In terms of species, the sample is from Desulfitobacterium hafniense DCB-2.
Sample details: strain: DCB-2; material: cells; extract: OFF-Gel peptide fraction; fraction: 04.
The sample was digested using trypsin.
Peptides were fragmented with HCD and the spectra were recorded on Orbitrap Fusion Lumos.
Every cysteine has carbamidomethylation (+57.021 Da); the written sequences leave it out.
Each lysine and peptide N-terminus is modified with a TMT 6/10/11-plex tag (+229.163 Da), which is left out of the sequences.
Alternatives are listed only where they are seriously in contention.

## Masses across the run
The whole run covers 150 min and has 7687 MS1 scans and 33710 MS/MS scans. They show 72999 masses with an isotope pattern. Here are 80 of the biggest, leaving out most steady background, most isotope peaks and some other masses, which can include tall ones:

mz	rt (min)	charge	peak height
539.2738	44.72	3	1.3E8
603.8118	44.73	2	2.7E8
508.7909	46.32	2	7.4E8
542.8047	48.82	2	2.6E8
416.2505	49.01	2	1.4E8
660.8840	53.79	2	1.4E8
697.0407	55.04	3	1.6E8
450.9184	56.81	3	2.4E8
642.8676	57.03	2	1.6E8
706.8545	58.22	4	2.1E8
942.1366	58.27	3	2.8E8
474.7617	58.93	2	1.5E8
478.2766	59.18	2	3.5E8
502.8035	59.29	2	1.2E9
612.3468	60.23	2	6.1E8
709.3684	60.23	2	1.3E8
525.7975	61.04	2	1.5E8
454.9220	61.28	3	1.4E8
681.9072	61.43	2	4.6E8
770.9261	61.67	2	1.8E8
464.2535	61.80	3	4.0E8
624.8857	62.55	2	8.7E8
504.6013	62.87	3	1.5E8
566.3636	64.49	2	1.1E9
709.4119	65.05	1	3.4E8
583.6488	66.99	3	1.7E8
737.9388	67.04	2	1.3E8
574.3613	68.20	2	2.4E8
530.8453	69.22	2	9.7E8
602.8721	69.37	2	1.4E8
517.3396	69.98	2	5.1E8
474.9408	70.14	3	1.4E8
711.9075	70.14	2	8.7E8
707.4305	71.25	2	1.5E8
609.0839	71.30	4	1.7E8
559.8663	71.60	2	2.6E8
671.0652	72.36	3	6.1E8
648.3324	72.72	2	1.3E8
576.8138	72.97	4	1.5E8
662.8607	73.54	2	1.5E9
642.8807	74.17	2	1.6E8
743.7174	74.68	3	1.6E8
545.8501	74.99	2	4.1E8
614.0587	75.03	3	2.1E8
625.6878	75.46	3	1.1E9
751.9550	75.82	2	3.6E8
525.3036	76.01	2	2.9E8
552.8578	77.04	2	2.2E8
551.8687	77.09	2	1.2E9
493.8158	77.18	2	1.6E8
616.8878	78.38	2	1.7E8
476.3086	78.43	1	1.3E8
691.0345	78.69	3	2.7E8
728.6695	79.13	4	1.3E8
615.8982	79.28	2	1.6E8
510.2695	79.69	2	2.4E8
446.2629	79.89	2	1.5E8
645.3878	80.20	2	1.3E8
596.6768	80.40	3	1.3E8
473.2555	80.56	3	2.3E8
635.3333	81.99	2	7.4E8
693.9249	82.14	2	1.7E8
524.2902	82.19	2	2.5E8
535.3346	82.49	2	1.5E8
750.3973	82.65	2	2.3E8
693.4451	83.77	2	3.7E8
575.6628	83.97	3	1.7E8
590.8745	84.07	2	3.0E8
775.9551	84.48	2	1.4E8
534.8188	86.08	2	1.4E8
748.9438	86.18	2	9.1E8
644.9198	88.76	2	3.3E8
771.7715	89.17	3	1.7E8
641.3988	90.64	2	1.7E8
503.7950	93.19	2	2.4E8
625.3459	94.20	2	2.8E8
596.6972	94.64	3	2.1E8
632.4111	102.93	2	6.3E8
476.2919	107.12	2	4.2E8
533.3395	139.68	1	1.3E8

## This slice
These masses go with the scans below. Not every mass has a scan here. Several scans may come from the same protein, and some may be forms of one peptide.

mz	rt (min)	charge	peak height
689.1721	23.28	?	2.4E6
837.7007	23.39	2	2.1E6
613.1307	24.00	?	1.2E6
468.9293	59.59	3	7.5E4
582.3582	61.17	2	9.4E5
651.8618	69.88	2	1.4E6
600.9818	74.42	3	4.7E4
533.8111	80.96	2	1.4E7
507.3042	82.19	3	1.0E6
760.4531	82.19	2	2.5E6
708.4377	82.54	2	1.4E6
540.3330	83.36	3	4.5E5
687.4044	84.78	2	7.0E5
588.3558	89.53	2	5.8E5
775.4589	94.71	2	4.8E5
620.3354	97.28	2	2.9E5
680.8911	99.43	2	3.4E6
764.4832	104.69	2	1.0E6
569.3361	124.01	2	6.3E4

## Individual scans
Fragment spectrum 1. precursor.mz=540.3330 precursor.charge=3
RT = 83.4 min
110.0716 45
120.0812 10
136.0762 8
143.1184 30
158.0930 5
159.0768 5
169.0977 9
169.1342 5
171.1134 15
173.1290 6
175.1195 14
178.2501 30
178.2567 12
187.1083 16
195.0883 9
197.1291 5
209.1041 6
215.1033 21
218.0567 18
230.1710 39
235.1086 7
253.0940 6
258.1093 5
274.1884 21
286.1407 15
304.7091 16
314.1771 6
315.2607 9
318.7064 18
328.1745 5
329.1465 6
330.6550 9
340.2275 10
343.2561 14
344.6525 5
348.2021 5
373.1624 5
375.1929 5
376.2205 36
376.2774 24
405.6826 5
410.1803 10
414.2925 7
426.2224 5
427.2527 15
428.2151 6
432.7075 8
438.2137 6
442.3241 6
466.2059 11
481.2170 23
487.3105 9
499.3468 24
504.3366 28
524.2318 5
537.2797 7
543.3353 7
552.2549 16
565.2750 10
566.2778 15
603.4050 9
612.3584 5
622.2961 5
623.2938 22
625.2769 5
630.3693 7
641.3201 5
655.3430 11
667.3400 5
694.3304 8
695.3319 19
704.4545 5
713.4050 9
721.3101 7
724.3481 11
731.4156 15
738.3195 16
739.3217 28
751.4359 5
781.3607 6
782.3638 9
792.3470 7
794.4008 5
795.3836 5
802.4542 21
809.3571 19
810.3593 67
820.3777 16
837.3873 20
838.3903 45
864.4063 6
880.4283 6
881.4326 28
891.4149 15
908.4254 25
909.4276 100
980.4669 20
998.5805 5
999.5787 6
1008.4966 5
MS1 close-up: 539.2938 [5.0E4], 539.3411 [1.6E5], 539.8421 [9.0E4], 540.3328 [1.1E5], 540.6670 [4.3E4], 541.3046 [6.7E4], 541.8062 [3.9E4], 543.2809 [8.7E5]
Top candidate: LAESTALTVQK
Conf.: fairly high, 90%
Alternatives: none in contention
Marked peaks: 230.17 tag ion | 315.26 a1 | 343.26 b1 | 376.28 y1 | 414.29 b2 | 487.31 y2-NH3 | 504.34 y2 | 543.34 b3 | 603.41 y3 | 612.36 b4-H2O | 630.37 b4 | 704.45 y4 | 713.41 b5-H2O | 731.42 b5 | 802.45 b6 | 998.58 b8-H2O | 999.58 b8-H2O iso1

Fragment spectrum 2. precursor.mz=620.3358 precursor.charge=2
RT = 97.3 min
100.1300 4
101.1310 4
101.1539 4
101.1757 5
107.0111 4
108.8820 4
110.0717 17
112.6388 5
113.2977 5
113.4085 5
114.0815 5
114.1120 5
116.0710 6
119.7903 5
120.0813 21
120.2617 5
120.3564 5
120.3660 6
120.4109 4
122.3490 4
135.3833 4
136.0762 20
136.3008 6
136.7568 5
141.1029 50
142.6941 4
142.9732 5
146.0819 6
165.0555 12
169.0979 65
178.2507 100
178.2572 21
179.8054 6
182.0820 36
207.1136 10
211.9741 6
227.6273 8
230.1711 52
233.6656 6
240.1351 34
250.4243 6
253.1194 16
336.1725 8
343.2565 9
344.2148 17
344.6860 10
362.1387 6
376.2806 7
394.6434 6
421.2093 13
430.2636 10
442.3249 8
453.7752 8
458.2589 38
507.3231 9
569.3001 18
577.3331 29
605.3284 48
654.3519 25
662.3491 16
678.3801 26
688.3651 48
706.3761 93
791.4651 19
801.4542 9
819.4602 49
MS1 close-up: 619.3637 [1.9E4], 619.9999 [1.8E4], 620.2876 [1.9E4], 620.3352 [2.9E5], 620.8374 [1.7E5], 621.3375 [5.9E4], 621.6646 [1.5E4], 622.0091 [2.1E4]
Top candidate: NNFTIPAAY
Conf.: high, 99%
Alternatives: none in contention
Marked peaks: 120.08 imm. F | 136.08 imm. Y | 182.08 y1 | 230.17 tag ion | 240.14 internal PAA | 253.12 y2 | 344.21 b1 | 421.21 y4 | 430.26 a2 | 458.26 b2 | 577.33 a3 | 605.33 b3 | 678.38 a4 | 688.37 b4-H2O | 706.38 b4 | 791.47 a5 | 801.45 b5-H2O | 819.46 b5

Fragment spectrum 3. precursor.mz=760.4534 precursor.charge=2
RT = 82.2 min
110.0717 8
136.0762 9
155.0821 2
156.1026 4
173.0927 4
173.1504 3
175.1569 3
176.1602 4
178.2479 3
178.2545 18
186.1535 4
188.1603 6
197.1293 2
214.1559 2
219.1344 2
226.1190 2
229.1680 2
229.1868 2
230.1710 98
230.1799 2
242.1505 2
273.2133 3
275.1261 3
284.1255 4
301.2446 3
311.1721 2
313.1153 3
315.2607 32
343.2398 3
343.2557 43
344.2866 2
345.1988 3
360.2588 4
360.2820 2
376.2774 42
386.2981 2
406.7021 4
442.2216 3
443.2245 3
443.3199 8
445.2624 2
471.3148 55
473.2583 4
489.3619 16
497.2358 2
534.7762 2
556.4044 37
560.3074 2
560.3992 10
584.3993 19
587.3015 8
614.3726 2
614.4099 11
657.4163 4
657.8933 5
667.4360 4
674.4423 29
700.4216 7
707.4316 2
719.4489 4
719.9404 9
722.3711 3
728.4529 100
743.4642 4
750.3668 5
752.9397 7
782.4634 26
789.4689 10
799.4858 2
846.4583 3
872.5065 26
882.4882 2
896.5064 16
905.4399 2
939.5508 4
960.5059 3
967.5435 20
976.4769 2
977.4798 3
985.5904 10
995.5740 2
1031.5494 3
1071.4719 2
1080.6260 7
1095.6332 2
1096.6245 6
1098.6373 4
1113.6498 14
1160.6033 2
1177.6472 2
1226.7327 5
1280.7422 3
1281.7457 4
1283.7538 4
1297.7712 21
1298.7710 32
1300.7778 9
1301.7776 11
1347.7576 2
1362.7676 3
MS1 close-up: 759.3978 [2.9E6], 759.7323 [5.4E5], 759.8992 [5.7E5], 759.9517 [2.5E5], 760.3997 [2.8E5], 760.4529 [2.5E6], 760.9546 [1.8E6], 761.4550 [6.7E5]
Top candidate: IQIM[Oxidation]DNAIK
Conf.: high, 99%
Alternatives: none in contention
Marked peaks: 230.17 tag ion | 315.26 a1 | 343.26 b1 | 376.28 y1 | 443.32 a2 | 471.31 b2 | 489.36 y2 | 556.40 a3 | 560.40 y3 | 584.40 b3 | 657.42 y4-NH3 | 667.44 b4-CH4SO | 674.44 y4 | 728.45 precursor-CH4SO++ | 782.46 b5-CH4SO | 789.47 y5 | 846.46 b5 | 872.51 y6-CH4SO | 896.51 b6-CH4SO | 960.51 b6 | 967.54 b7-CH4SO | 985.59 y7-CH4SO | 1031.55 b7 | 1080.63 b8-CH4SO | 1113.65 y8-CH4SO | 1177.65 y8

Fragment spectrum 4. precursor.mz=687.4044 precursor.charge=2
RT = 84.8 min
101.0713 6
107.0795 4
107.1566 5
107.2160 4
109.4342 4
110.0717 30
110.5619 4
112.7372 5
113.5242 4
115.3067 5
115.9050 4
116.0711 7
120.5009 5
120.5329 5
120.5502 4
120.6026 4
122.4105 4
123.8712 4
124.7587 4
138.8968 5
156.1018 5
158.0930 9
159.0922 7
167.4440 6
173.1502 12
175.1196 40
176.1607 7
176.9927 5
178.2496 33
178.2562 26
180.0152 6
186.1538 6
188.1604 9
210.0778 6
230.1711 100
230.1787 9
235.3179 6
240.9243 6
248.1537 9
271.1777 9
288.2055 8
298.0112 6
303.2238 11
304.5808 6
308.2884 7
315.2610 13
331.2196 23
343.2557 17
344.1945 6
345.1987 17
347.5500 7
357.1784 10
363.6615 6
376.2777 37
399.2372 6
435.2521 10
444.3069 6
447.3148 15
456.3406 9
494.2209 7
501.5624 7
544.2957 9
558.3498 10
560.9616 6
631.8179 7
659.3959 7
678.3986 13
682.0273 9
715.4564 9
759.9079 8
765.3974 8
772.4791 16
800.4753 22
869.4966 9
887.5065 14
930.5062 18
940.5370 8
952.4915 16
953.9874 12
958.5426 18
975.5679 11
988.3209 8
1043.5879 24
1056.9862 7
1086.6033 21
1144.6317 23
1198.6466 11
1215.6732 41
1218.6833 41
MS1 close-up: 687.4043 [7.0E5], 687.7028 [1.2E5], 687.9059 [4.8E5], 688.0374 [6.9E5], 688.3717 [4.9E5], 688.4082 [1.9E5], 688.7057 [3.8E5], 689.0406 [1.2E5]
Top candidate: TLNELSAQLR
Conf.: high, 99%
Alternatives: none in contention
Marked peaks: 101.07 imm. Q | 158.09 y1-NH3 | 175.12 y1 | 230.17 tag ion | 271.18 y2-NH3 | 288.21 y2 | 303.22 a1 | 331.22 b1 | 357.18 internal LNE | 399.24 y3-NH3 | 444.31 b2 | 558.35 b3 | 678.40 precursor-H2O++ | 772.48 a5 | 800.48 b5 | 869.50 b6-H2O | 887.51 b6 | 930.51 y8 | 940.54 b7-H2O | 958.54 b7 | 1043.59 y9 | 1086.60 b8

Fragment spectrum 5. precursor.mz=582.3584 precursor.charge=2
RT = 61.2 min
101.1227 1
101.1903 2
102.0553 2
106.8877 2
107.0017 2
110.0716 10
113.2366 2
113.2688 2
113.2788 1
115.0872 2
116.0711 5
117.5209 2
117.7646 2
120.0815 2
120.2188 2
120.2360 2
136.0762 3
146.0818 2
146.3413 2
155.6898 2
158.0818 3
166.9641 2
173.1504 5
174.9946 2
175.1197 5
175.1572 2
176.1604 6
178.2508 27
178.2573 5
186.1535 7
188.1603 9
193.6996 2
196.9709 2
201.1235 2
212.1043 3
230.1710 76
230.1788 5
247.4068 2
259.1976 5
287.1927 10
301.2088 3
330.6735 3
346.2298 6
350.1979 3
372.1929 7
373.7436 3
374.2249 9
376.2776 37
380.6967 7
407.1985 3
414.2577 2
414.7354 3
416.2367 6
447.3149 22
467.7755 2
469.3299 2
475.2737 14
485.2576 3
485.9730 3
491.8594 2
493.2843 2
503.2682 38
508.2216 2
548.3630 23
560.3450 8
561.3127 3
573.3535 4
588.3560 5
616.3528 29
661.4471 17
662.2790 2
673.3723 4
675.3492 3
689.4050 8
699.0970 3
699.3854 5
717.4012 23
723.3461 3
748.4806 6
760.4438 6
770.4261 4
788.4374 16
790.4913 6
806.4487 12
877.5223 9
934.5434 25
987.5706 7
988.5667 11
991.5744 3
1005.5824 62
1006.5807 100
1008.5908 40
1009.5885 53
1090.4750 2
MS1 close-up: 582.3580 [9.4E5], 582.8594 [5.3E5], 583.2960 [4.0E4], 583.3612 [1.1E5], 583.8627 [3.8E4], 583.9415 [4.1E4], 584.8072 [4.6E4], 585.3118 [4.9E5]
Top candidate: GSELTAK
Conf.: high, 99%
Alternatives: none in contention
Marked peaks: 102.06 imm. E | 230.17 tag ion | 259.20 a1 | 287.19 b1 | 346.23 a2 | 374.22 b2 | 376.28 y1 | 447.31 y2 | 475.27 a3 | 485.26 b3-H2O | 503.27 b3 | 548.36 y3 | 573.35 precursor-H2O++ | 588.36 a4 | 616.35 b4 | 661.45 y4 | 689.41 a5 | 699.39 b5-H2O | 717.40 b5 | 760.44 a6 | 770.43 b6-H2O | 788.44 b6 | 790.49 y5 | 877.52 y6

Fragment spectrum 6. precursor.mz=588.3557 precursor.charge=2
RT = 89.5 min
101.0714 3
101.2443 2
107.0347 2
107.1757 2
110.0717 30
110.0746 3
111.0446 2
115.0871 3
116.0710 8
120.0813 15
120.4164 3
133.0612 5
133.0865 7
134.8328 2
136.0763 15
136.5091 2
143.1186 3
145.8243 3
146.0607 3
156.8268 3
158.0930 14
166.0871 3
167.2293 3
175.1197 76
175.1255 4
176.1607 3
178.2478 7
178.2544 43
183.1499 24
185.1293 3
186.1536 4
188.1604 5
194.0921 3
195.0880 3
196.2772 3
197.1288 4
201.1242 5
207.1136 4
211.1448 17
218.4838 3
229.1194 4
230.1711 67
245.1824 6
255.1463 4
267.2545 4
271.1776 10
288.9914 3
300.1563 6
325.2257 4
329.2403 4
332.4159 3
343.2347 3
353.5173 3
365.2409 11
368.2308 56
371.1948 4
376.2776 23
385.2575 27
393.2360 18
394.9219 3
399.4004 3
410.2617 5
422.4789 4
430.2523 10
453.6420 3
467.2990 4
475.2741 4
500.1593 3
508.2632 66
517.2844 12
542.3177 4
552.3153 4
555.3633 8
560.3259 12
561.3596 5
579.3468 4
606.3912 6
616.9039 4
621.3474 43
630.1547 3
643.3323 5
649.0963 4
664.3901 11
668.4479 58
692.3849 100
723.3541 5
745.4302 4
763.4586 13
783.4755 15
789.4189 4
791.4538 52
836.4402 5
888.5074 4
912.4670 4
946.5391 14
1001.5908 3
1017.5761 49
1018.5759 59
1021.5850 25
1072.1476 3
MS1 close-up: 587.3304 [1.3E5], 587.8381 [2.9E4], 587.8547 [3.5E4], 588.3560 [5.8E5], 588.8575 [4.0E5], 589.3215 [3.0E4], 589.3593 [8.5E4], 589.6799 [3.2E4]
Top candidate: YDLAVPLR
Conf.: high, 99%
Alternatives: none in contention
Marked peaks: 136.08 imm. Y | 158.09 y1-NH3 | 175.12 y1 | 183.15 internal PL-CO | 185.13 internal LA | 197.13 internal VP | 201.12 internal DL-CO | 211.14 internal PL | 229.12 internal DL | 230.17 tag ion | 271.18 y2-NH3 | 300.16 internal DLA | 365.24 a1 | 368.23 y3-NH3 | 385.26 y3 | 393.24 b1 | 467.30 y4-NH3 | 508.26 b2 | 555.36 y5 | 579.35 precursor-H2O++ | 621.35 b3 | 664.39 a4 | 668.45 y6 | 692.38 b4 | 763.46 a5 | 783.48 y7 | 791.45 b5 | 888.51 b6 | 1001.59 b7

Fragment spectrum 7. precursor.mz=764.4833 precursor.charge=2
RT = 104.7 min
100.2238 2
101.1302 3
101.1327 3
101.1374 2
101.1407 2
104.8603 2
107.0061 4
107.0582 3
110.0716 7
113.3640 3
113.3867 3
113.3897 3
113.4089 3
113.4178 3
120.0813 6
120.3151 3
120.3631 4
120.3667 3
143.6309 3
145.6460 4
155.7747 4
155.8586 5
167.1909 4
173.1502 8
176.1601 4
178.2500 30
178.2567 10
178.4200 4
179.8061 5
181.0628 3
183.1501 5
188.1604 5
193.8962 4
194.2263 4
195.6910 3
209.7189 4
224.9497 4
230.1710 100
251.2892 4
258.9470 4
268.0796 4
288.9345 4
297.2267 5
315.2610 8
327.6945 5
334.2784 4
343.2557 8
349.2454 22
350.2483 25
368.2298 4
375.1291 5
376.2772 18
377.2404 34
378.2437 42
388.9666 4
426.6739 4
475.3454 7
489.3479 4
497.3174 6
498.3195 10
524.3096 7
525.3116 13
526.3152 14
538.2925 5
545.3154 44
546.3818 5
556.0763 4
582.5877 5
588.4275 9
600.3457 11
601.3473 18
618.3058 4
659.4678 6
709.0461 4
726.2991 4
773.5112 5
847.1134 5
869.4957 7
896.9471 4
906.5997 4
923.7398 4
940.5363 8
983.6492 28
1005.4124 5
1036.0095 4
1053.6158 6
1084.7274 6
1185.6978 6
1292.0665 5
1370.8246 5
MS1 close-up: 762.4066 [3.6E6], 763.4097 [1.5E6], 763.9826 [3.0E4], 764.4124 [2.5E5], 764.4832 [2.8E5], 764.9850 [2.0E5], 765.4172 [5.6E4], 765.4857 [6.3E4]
Top candidate: ISDPLNALVK
Conf.: high, 99%
Alternatives: none in contention
Marked peaks: 230.17 tag ion | 315.26 a1 | 343.26 b1 | 376.28 y1 | 475.35 y2 | 545.32 b3 | 588.43 y3 | 659.47 y4 | 773.51 y5 | 869.50 b6 | 940.54 b7 | 983.65 y7 | 1053.62 b8 | 1185.70 y9

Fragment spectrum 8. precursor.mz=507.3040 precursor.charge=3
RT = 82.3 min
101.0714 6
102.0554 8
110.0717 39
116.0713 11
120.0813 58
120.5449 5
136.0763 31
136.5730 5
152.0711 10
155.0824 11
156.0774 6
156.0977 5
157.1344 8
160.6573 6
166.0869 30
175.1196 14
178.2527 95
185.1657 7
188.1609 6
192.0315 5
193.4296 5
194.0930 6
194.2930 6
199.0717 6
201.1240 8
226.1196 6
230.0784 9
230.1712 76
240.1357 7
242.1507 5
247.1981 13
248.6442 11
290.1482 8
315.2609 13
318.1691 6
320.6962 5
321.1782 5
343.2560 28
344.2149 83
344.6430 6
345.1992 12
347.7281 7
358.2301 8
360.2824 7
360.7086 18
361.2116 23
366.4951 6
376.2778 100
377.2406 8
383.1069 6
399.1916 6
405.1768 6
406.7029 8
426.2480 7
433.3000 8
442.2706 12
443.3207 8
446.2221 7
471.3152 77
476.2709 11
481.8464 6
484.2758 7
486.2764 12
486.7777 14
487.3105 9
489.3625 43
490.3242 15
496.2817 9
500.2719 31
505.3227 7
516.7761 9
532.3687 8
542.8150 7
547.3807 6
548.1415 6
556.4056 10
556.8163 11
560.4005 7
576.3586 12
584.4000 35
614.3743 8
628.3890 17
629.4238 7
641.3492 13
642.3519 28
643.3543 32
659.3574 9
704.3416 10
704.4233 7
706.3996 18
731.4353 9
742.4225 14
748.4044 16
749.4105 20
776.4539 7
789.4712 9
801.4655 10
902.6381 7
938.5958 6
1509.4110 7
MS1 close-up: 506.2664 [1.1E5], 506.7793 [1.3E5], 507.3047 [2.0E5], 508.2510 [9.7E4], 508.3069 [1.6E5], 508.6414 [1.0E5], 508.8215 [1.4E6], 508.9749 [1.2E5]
The same neutral mass as scan 3, in a different charge state and at about the same time. Shared peaks include that scan's b1, b2, b3, y1, y2, y3 and y5.
Top candidate: IQIM[Oxidation]DNAIK
Conf.: high, 99%
Alternatives: none in contention
Marked peaks: 101.07 imm. Q | 230.17 tag ion | 315.26 a1 | 343.26 b1 | 376.28 y1 | 443.32 a2 | 471.32 b2 | 489.36 y2 | 556.41 a3 | 560.40 y3 | 584.40 b3 | 731.44 b4 | 789.47 y5

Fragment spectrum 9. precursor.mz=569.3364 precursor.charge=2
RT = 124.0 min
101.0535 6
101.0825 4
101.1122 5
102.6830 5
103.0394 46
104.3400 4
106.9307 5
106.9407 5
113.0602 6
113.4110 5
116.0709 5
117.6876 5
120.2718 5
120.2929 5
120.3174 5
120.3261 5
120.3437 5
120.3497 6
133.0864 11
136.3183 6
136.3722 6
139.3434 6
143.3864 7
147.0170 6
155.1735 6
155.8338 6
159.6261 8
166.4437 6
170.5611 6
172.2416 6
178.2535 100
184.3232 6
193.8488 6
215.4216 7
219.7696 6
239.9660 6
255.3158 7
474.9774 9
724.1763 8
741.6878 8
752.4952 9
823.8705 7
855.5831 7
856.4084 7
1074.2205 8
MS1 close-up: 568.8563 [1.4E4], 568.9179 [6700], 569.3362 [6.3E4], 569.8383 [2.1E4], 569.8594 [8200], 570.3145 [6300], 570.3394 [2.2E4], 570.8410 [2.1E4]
Top candidate: no confident match

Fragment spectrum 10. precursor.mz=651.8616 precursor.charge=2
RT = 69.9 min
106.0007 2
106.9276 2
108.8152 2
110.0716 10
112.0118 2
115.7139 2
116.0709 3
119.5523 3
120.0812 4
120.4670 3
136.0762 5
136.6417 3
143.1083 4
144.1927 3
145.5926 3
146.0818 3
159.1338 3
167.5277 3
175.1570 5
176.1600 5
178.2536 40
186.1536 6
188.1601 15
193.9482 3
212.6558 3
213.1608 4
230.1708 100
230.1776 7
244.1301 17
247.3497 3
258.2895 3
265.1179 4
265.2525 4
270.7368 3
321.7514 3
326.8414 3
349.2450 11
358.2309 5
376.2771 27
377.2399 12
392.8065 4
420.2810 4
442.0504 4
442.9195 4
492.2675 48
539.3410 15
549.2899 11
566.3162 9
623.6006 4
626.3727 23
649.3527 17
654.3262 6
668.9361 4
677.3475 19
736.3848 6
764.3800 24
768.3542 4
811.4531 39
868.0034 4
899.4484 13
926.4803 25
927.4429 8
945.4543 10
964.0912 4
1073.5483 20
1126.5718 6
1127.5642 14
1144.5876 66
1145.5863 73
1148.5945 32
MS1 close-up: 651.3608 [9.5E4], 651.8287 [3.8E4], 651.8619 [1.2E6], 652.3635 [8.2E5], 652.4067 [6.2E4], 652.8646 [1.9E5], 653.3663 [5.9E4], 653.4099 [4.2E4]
Top candidate: FDGQSYK
Conf.: high, 99%
Alternatives: none in contention
Marked peaks: 120.08 imm. F | 136.08 imm. Y | 230.17 tag ion | 349.25 a1 | 376.28 y1 | 377.24 b1 | 492.27 b2 | 539.34 y2 | 549.29 b3 | 626.37 y3 | 649.35 a4 | 677.35 b4 | 736.38 a5 | 764.38 b5 | 811.45 y5 | 899.45 a6 | 926.48 y6 | 927.44 b6

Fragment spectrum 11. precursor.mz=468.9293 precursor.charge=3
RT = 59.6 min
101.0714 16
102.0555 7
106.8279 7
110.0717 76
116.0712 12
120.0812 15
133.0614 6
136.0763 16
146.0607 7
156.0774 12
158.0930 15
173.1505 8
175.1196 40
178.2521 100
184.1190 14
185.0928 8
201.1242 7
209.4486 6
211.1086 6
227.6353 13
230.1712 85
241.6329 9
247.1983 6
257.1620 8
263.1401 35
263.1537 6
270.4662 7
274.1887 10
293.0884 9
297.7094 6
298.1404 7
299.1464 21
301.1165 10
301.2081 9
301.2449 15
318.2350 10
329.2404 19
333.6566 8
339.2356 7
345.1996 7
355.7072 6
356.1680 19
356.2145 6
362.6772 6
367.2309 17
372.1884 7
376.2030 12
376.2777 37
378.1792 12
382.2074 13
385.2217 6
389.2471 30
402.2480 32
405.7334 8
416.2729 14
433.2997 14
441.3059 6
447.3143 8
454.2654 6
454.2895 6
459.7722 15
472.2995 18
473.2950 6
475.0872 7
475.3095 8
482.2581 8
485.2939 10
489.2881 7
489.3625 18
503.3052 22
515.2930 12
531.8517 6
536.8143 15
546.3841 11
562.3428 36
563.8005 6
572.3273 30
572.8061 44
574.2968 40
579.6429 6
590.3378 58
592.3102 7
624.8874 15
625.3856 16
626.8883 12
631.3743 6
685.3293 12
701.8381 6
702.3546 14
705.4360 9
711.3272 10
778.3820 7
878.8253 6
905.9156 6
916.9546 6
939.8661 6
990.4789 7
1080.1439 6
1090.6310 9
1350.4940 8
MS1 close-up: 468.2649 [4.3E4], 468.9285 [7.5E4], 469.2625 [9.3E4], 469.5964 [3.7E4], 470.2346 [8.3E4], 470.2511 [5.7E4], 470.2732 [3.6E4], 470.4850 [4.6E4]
Top candidate: VSSSIQGDQVR
Conf.: high, 99%
Alternatives: none in contention
Marked peaks: 101.07 imm. Q | 158.09 y1-NH3 | 175.12 y1 | 230.17 tag ion | 257.16 y2-NH3 | 274.19 y2 | 301.12 internal QGD | 301.24 a1 | 329.24 b1 | 385.22 y3-NH3 | 402.25 y3 | 416.27 b2 | 475.31 a3 | 485.29 b3-H2O | 503.31 b3 | 562.34 a4 | 572.33 b4-H2O | 574.30 y5 | 590.34 b4 | 685.33 y6-NH3 | 702.35 y6

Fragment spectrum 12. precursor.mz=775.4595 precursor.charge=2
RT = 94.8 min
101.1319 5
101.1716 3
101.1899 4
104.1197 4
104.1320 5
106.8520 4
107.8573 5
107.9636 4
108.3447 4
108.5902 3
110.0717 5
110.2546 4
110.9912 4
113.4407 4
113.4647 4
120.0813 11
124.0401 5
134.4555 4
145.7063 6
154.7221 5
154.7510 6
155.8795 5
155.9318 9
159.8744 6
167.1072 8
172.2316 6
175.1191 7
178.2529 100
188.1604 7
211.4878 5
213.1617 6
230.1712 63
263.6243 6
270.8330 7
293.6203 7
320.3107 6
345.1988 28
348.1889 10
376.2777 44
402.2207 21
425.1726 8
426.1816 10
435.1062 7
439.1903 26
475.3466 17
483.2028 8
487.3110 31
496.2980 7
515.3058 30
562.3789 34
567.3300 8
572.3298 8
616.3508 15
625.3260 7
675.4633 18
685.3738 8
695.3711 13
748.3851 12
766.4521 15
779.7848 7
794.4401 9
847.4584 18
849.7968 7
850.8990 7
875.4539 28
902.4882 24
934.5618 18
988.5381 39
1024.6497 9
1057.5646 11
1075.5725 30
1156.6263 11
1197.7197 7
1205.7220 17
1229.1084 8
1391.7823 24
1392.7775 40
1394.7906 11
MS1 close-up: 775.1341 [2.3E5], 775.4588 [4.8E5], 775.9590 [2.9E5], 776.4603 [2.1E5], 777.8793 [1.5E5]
Top candidate: DGLTCVLSVK
Conf.: high, 99%
Alternatives: none in contention
Marked peaks: 230.17 tag ion | 345.20 b1 | 376.28 y1 | 402.22 b2 | 475.35 y2 | 487.31 a3 | 515.31 b3 | 562.38 y3 | 616.35 b4 | 675.46 y4 | 766.45 precursor-H2O++ | 847.46 a6 | 875.45 b6 | 934.56 y6 | 988.54 b7 | 1057.56 b8-H2O | 1075.57 b8 | 1156.63 b9-H2O | 1205.72 y9

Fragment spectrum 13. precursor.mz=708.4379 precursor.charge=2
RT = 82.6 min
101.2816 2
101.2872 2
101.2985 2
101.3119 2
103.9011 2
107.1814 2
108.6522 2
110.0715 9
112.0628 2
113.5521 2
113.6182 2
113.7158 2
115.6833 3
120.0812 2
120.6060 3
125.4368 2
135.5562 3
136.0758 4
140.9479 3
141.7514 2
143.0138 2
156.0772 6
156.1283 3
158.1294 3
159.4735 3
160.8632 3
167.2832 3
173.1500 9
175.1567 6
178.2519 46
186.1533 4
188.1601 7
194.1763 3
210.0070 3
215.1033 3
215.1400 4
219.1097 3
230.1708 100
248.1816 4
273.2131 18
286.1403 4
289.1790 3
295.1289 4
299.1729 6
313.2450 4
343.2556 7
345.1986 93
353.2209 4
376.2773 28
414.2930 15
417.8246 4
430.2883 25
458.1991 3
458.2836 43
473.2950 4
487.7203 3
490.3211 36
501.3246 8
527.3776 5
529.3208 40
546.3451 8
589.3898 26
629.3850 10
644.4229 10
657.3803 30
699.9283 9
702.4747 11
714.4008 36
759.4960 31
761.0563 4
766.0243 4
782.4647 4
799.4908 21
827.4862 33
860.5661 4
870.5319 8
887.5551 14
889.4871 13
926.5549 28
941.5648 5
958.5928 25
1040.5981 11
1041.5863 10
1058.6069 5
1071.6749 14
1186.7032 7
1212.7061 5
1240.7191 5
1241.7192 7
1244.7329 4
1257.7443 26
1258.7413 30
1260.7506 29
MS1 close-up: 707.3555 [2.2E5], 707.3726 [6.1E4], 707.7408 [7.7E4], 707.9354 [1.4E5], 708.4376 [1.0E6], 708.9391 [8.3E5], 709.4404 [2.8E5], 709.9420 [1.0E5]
Top candidate: DIAQGLVNK
Conf.: high, 99%
Alternatives: none in contention
Marked peaks: 230.17 tag ion | 299.17 internal QGL | 345.20 b1 | 376.28 y1 | 430.29 a2 | 458.28 b2 | 473.30 y2-NH3 | 490.32 y2 | 501.32 a3 | 529.32 b3 | 589.39 y3 | 629.39 a4 | 657.38 b4 | 699.93 precursor-NH3++ | 702.47 y4 | 714.40 b5 | 759.50 y5 | 799.49 a6 | 827.49 b6 | 870.53 y6-NH3 | 887.56 y6 | 926.55 b7 | 941.56 y7-NH3 | 958.59 y7 | 1040.60 b8 | 1071.67 y8

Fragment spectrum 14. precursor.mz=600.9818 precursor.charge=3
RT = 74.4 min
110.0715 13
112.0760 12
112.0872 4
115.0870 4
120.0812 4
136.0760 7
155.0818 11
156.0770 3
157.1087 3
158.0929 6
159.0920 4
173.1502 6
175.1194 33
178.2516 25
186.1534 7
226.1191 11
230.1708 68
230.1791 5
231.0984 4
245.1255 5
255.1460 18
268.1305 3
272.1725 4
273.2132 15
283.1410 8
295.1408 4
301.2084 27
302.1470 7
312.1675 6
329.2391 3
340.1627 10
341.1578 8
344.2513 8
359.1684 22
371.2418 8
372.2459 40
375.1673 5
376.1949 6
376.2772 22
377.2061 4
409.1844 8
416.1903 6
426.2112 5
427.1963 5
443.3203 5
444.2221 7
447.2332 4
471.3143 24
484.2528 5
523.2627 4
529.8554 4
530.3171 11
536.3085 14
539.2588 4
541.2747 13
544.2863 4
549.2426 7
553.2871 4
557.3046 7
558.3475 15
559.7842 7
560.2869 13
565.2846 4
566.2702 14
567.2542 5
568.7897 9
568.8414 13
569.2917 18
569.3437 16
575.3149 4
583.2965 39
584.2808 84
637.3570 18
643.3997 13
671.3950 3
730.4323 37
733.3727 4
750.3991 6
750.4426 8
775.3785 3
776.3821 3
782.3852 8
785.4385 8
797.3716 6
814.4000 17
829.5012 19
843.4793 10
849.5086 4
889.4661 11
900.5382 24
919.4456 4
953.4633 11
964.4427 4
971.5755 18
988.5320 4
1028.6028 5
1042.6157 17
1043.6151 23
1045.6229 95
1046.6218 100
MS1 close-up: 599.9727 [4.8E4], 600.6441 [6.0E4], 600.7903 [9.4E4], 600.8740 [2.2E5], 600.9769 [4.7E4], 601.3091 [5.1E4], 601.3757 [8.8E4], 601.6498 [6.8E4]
Top candidate: AALEGNPHAYEFPR
Conf.: high, 99%
Alternatives: none in contention
Marked peaks: 110.07 imm. H | 112.09 imm. R-NH3 | 120.08 imm. F | 136.08 imm. Y | 157.11 y1-H2O | 158.09 y1-NH3 | 175.12 y1 | 230.17 tag ion | 255.15 y2-NH3 | 272.17 y2 | 273.21 a1 | 301.21 b1 | 344.25 a2 | 372.25 b2 | 643.40 a5 | 671.40 b5 | 782.39 y6 | 785.44 b6 | 919.45 y7

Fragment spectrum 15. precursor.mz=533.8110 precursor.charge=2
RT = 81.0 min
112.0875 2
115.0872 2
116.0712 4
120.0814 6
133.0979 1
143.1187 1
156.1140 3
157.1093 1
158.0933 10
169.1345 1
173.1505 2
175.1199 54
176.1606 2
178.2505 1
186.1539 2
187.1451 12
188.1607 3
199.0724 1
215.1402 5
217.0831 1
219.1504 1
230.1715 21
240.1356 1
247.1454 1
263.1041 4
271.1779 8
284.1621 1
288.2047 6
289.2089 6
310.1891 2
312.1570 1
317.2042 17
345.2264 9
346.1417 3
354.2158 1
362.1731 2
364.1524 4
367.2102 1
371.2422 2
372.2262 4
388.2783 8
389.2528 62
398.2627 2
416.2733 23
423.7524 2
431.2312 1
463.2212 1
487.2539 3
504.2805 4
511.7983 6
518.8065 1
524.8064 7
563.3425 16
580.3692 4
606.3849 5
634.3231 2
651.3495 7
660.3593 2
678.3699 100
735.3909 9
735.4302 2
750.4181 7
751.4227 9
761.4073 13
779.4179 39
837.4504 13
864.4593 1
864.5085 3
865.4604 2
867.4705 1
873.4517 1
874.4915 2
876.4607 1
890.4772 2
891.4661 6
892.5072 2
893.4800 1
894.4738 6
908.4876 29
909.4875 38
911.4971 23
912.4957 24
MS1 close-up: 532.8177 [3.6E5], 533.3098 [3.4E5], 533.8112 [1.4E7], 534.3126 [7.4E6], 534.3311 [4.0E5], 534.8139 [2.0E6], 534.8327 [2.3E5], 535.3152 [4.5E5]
Top candidate: SVFDTIR
Conf.: high, 99%
Alternatives: none in contention
Marked peaks: 112.09 imm. R-NH3 | 120.08 imm. F | 157.11 y1-H2O | 158.09 y1-NH3 | 175.12 y1 | 187.15 internal TI-CO | 199.07 internal DT-H2O | 215.14 internal TI | 217.08 internal DT | 219.15 internal VF-CO | 230.17 tag ion | 247.15 internal VF | 263.10 internal FD | 271.18 y2-NH3 | 288.20 y2 | 289.21 a1 | 317.20 b1 | 346.14 internal FDT-H2O | 362.17 internal VFD | 364.15 internal FDT | 371.24 y3-H2O | 372.23 y3-NH3 | 388.28 a2 | 389.25 y3 | 398.26 b2-H2O | 416.27 b2 | 463.22 internal VFDT | 487.25 y4-NH3 | 504.28 y4 | 524.81 precursor-H2O++ | 563.34 b3 | 634.32 y5-NH3 | 651.35 y5 | 660.36 b4-H2O | 678.37 b4 | 750.42 y6 | 751.42 a5 | 761.41 b5-H2O | 779.42 b5 | 864.51 a6 | 874.49 b6-H2O | 892.51 b6

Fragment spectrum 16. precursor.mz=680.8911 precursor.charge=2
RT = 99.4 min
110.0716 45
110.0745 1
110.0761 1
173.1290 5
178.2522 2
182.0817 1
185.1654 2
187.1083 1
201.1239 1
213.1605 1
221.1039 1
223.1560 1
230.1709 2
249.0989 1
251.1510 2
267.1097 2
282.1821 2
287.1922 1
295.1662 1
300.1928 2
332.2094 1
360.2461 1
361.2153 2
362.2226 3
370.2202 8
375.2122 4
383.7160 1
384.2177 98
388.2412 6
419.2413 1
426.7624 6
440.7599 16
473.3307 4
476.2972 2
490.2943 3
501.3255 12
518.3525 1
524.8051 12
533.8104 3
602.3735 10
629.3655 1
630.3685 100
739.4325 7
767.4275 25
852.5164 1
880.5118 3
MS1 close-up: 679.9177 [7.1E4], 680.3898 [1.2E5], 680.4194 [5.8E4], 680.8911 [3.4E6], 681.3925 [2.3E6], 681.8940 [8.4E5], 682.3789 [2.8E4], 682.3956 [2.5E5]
Top candidate: GTLEHLVSIY
Conf.: high, 99%
Alternatives: none in contention
Marked peaks: 110.07 imm. H | 173.13 internal SI-CO | 182.08 y1 | 185.17 internal LV-CO | 187.11 internal VS | 201.12 internal SI | 213.16 internal LV | 223.16 internal HL-CO | 230.17 tag ion | 249.10 internal EH-H2O | 251.15 internal HL | 267.11 internal EH | 282.18 internal LVS-H2O | 287.19 b1 | 295.17 y2 | 300.19 internal LVS | 360.25 a2 | 375.21 b5-H2O++ | 384.22 b5++ | 388.24 b2 | 440.76 b6++ | 473.33 a3 | 490.29 b7++ | 501.33 b3 | 524.81 b8-H2O++ | 533.81 b8++ | 602.37 a4 | 630.37 b4 | 739.43 a5 | 767.43 b5 | 852.52 a6 | 880.51 b6

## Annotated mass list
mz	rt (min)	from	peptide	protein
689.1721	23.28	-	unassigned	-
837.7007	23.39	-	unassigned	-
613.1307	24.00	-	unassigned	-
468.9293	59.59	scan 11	VSSSIQGDQVR	Dhaf_3127
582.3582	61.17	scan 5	GSELTAK	Extracellular solute-binding protein family 3 (B8FT93)
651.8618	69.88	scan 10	FDGQSYK	DNA topoisomerase (ATP-hydrolyzing) (B8FW90)
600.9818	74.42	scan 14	AALEGNPHAYEFPR	tsaD
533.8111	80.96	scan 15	SVFDTIR	Fructose-1,6-bisphosphatase (B8FZ80)
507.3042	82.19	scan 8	IQIM[Oxidation]DNAIK	Extracellular solute-binding protein family 3 (B8FT93)
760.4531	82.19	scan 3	IQIM[Oxidation]DNAIK	Extracellular solute-binding protein family 3 (B8FT93)
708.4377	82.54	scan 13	DIAQGLVNK	Propeptide PepSY amd peptidase M4 (B8G254)
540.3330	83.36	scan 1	LAESTALTVQK	Methyl-accepting chemotaxis sensory transducer with Cache sensor (B8FQ35)
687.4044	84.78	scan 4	TLNELSAQLR	Methyl-accepting chemotaxis sensory transducer with Cache sensor (B8FQ35)
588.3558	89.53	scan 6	YDLAVPLR	threonine ammonia-lyase (B8FZR5)
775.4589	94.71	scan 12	DGLTCVLSVK	DNA topoisomerase (ATP-hydrolyzing) (B8FW90)
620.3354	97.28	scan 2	NNFTIPAAY	Propeptide PepSY amd peptidase M4 (B8G254)
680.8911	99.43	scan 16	GTLEHLVSIY	NUDIX hydrolase (B8FQ21)
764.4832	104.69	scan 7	ISDPLNALVK	Methyl-accepting chemotaxis sensory transducer with Cache sensor (B8FQ35)
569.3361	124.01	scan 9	unassigned	-

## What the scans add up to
- Scans 1, 4 and 7: 3 peptides of Methyl-accepting chemotaxis sensory transducer with Cache sensor (Dhaf_3478, B8FQ35). These scans cover residues 237-246, 275-284 and 454-464 of its 594 residues.
- Scans 2 and 13: 2 peptides of Propeptide PepSY amd peptidase M4 (Dhaf_1316, B8G254). These scans cover residues 63-71 and 139-147 of its 742 residues.
- Scans 3, 5 and 8: 2 peptides of Extracellular solute-binding protein family 3 (Dhaf_2296, B8FT93). These scans cover residues 248-254 and 268-276 of its 282 residues.
- Scans 10 and 12: 2 peptides of DNA topoisomerase (ATP-hydrolyzing) (Dhaf_2676, B8FW90). These scans cover residues 105-111 and 322-331 of its 638 residues.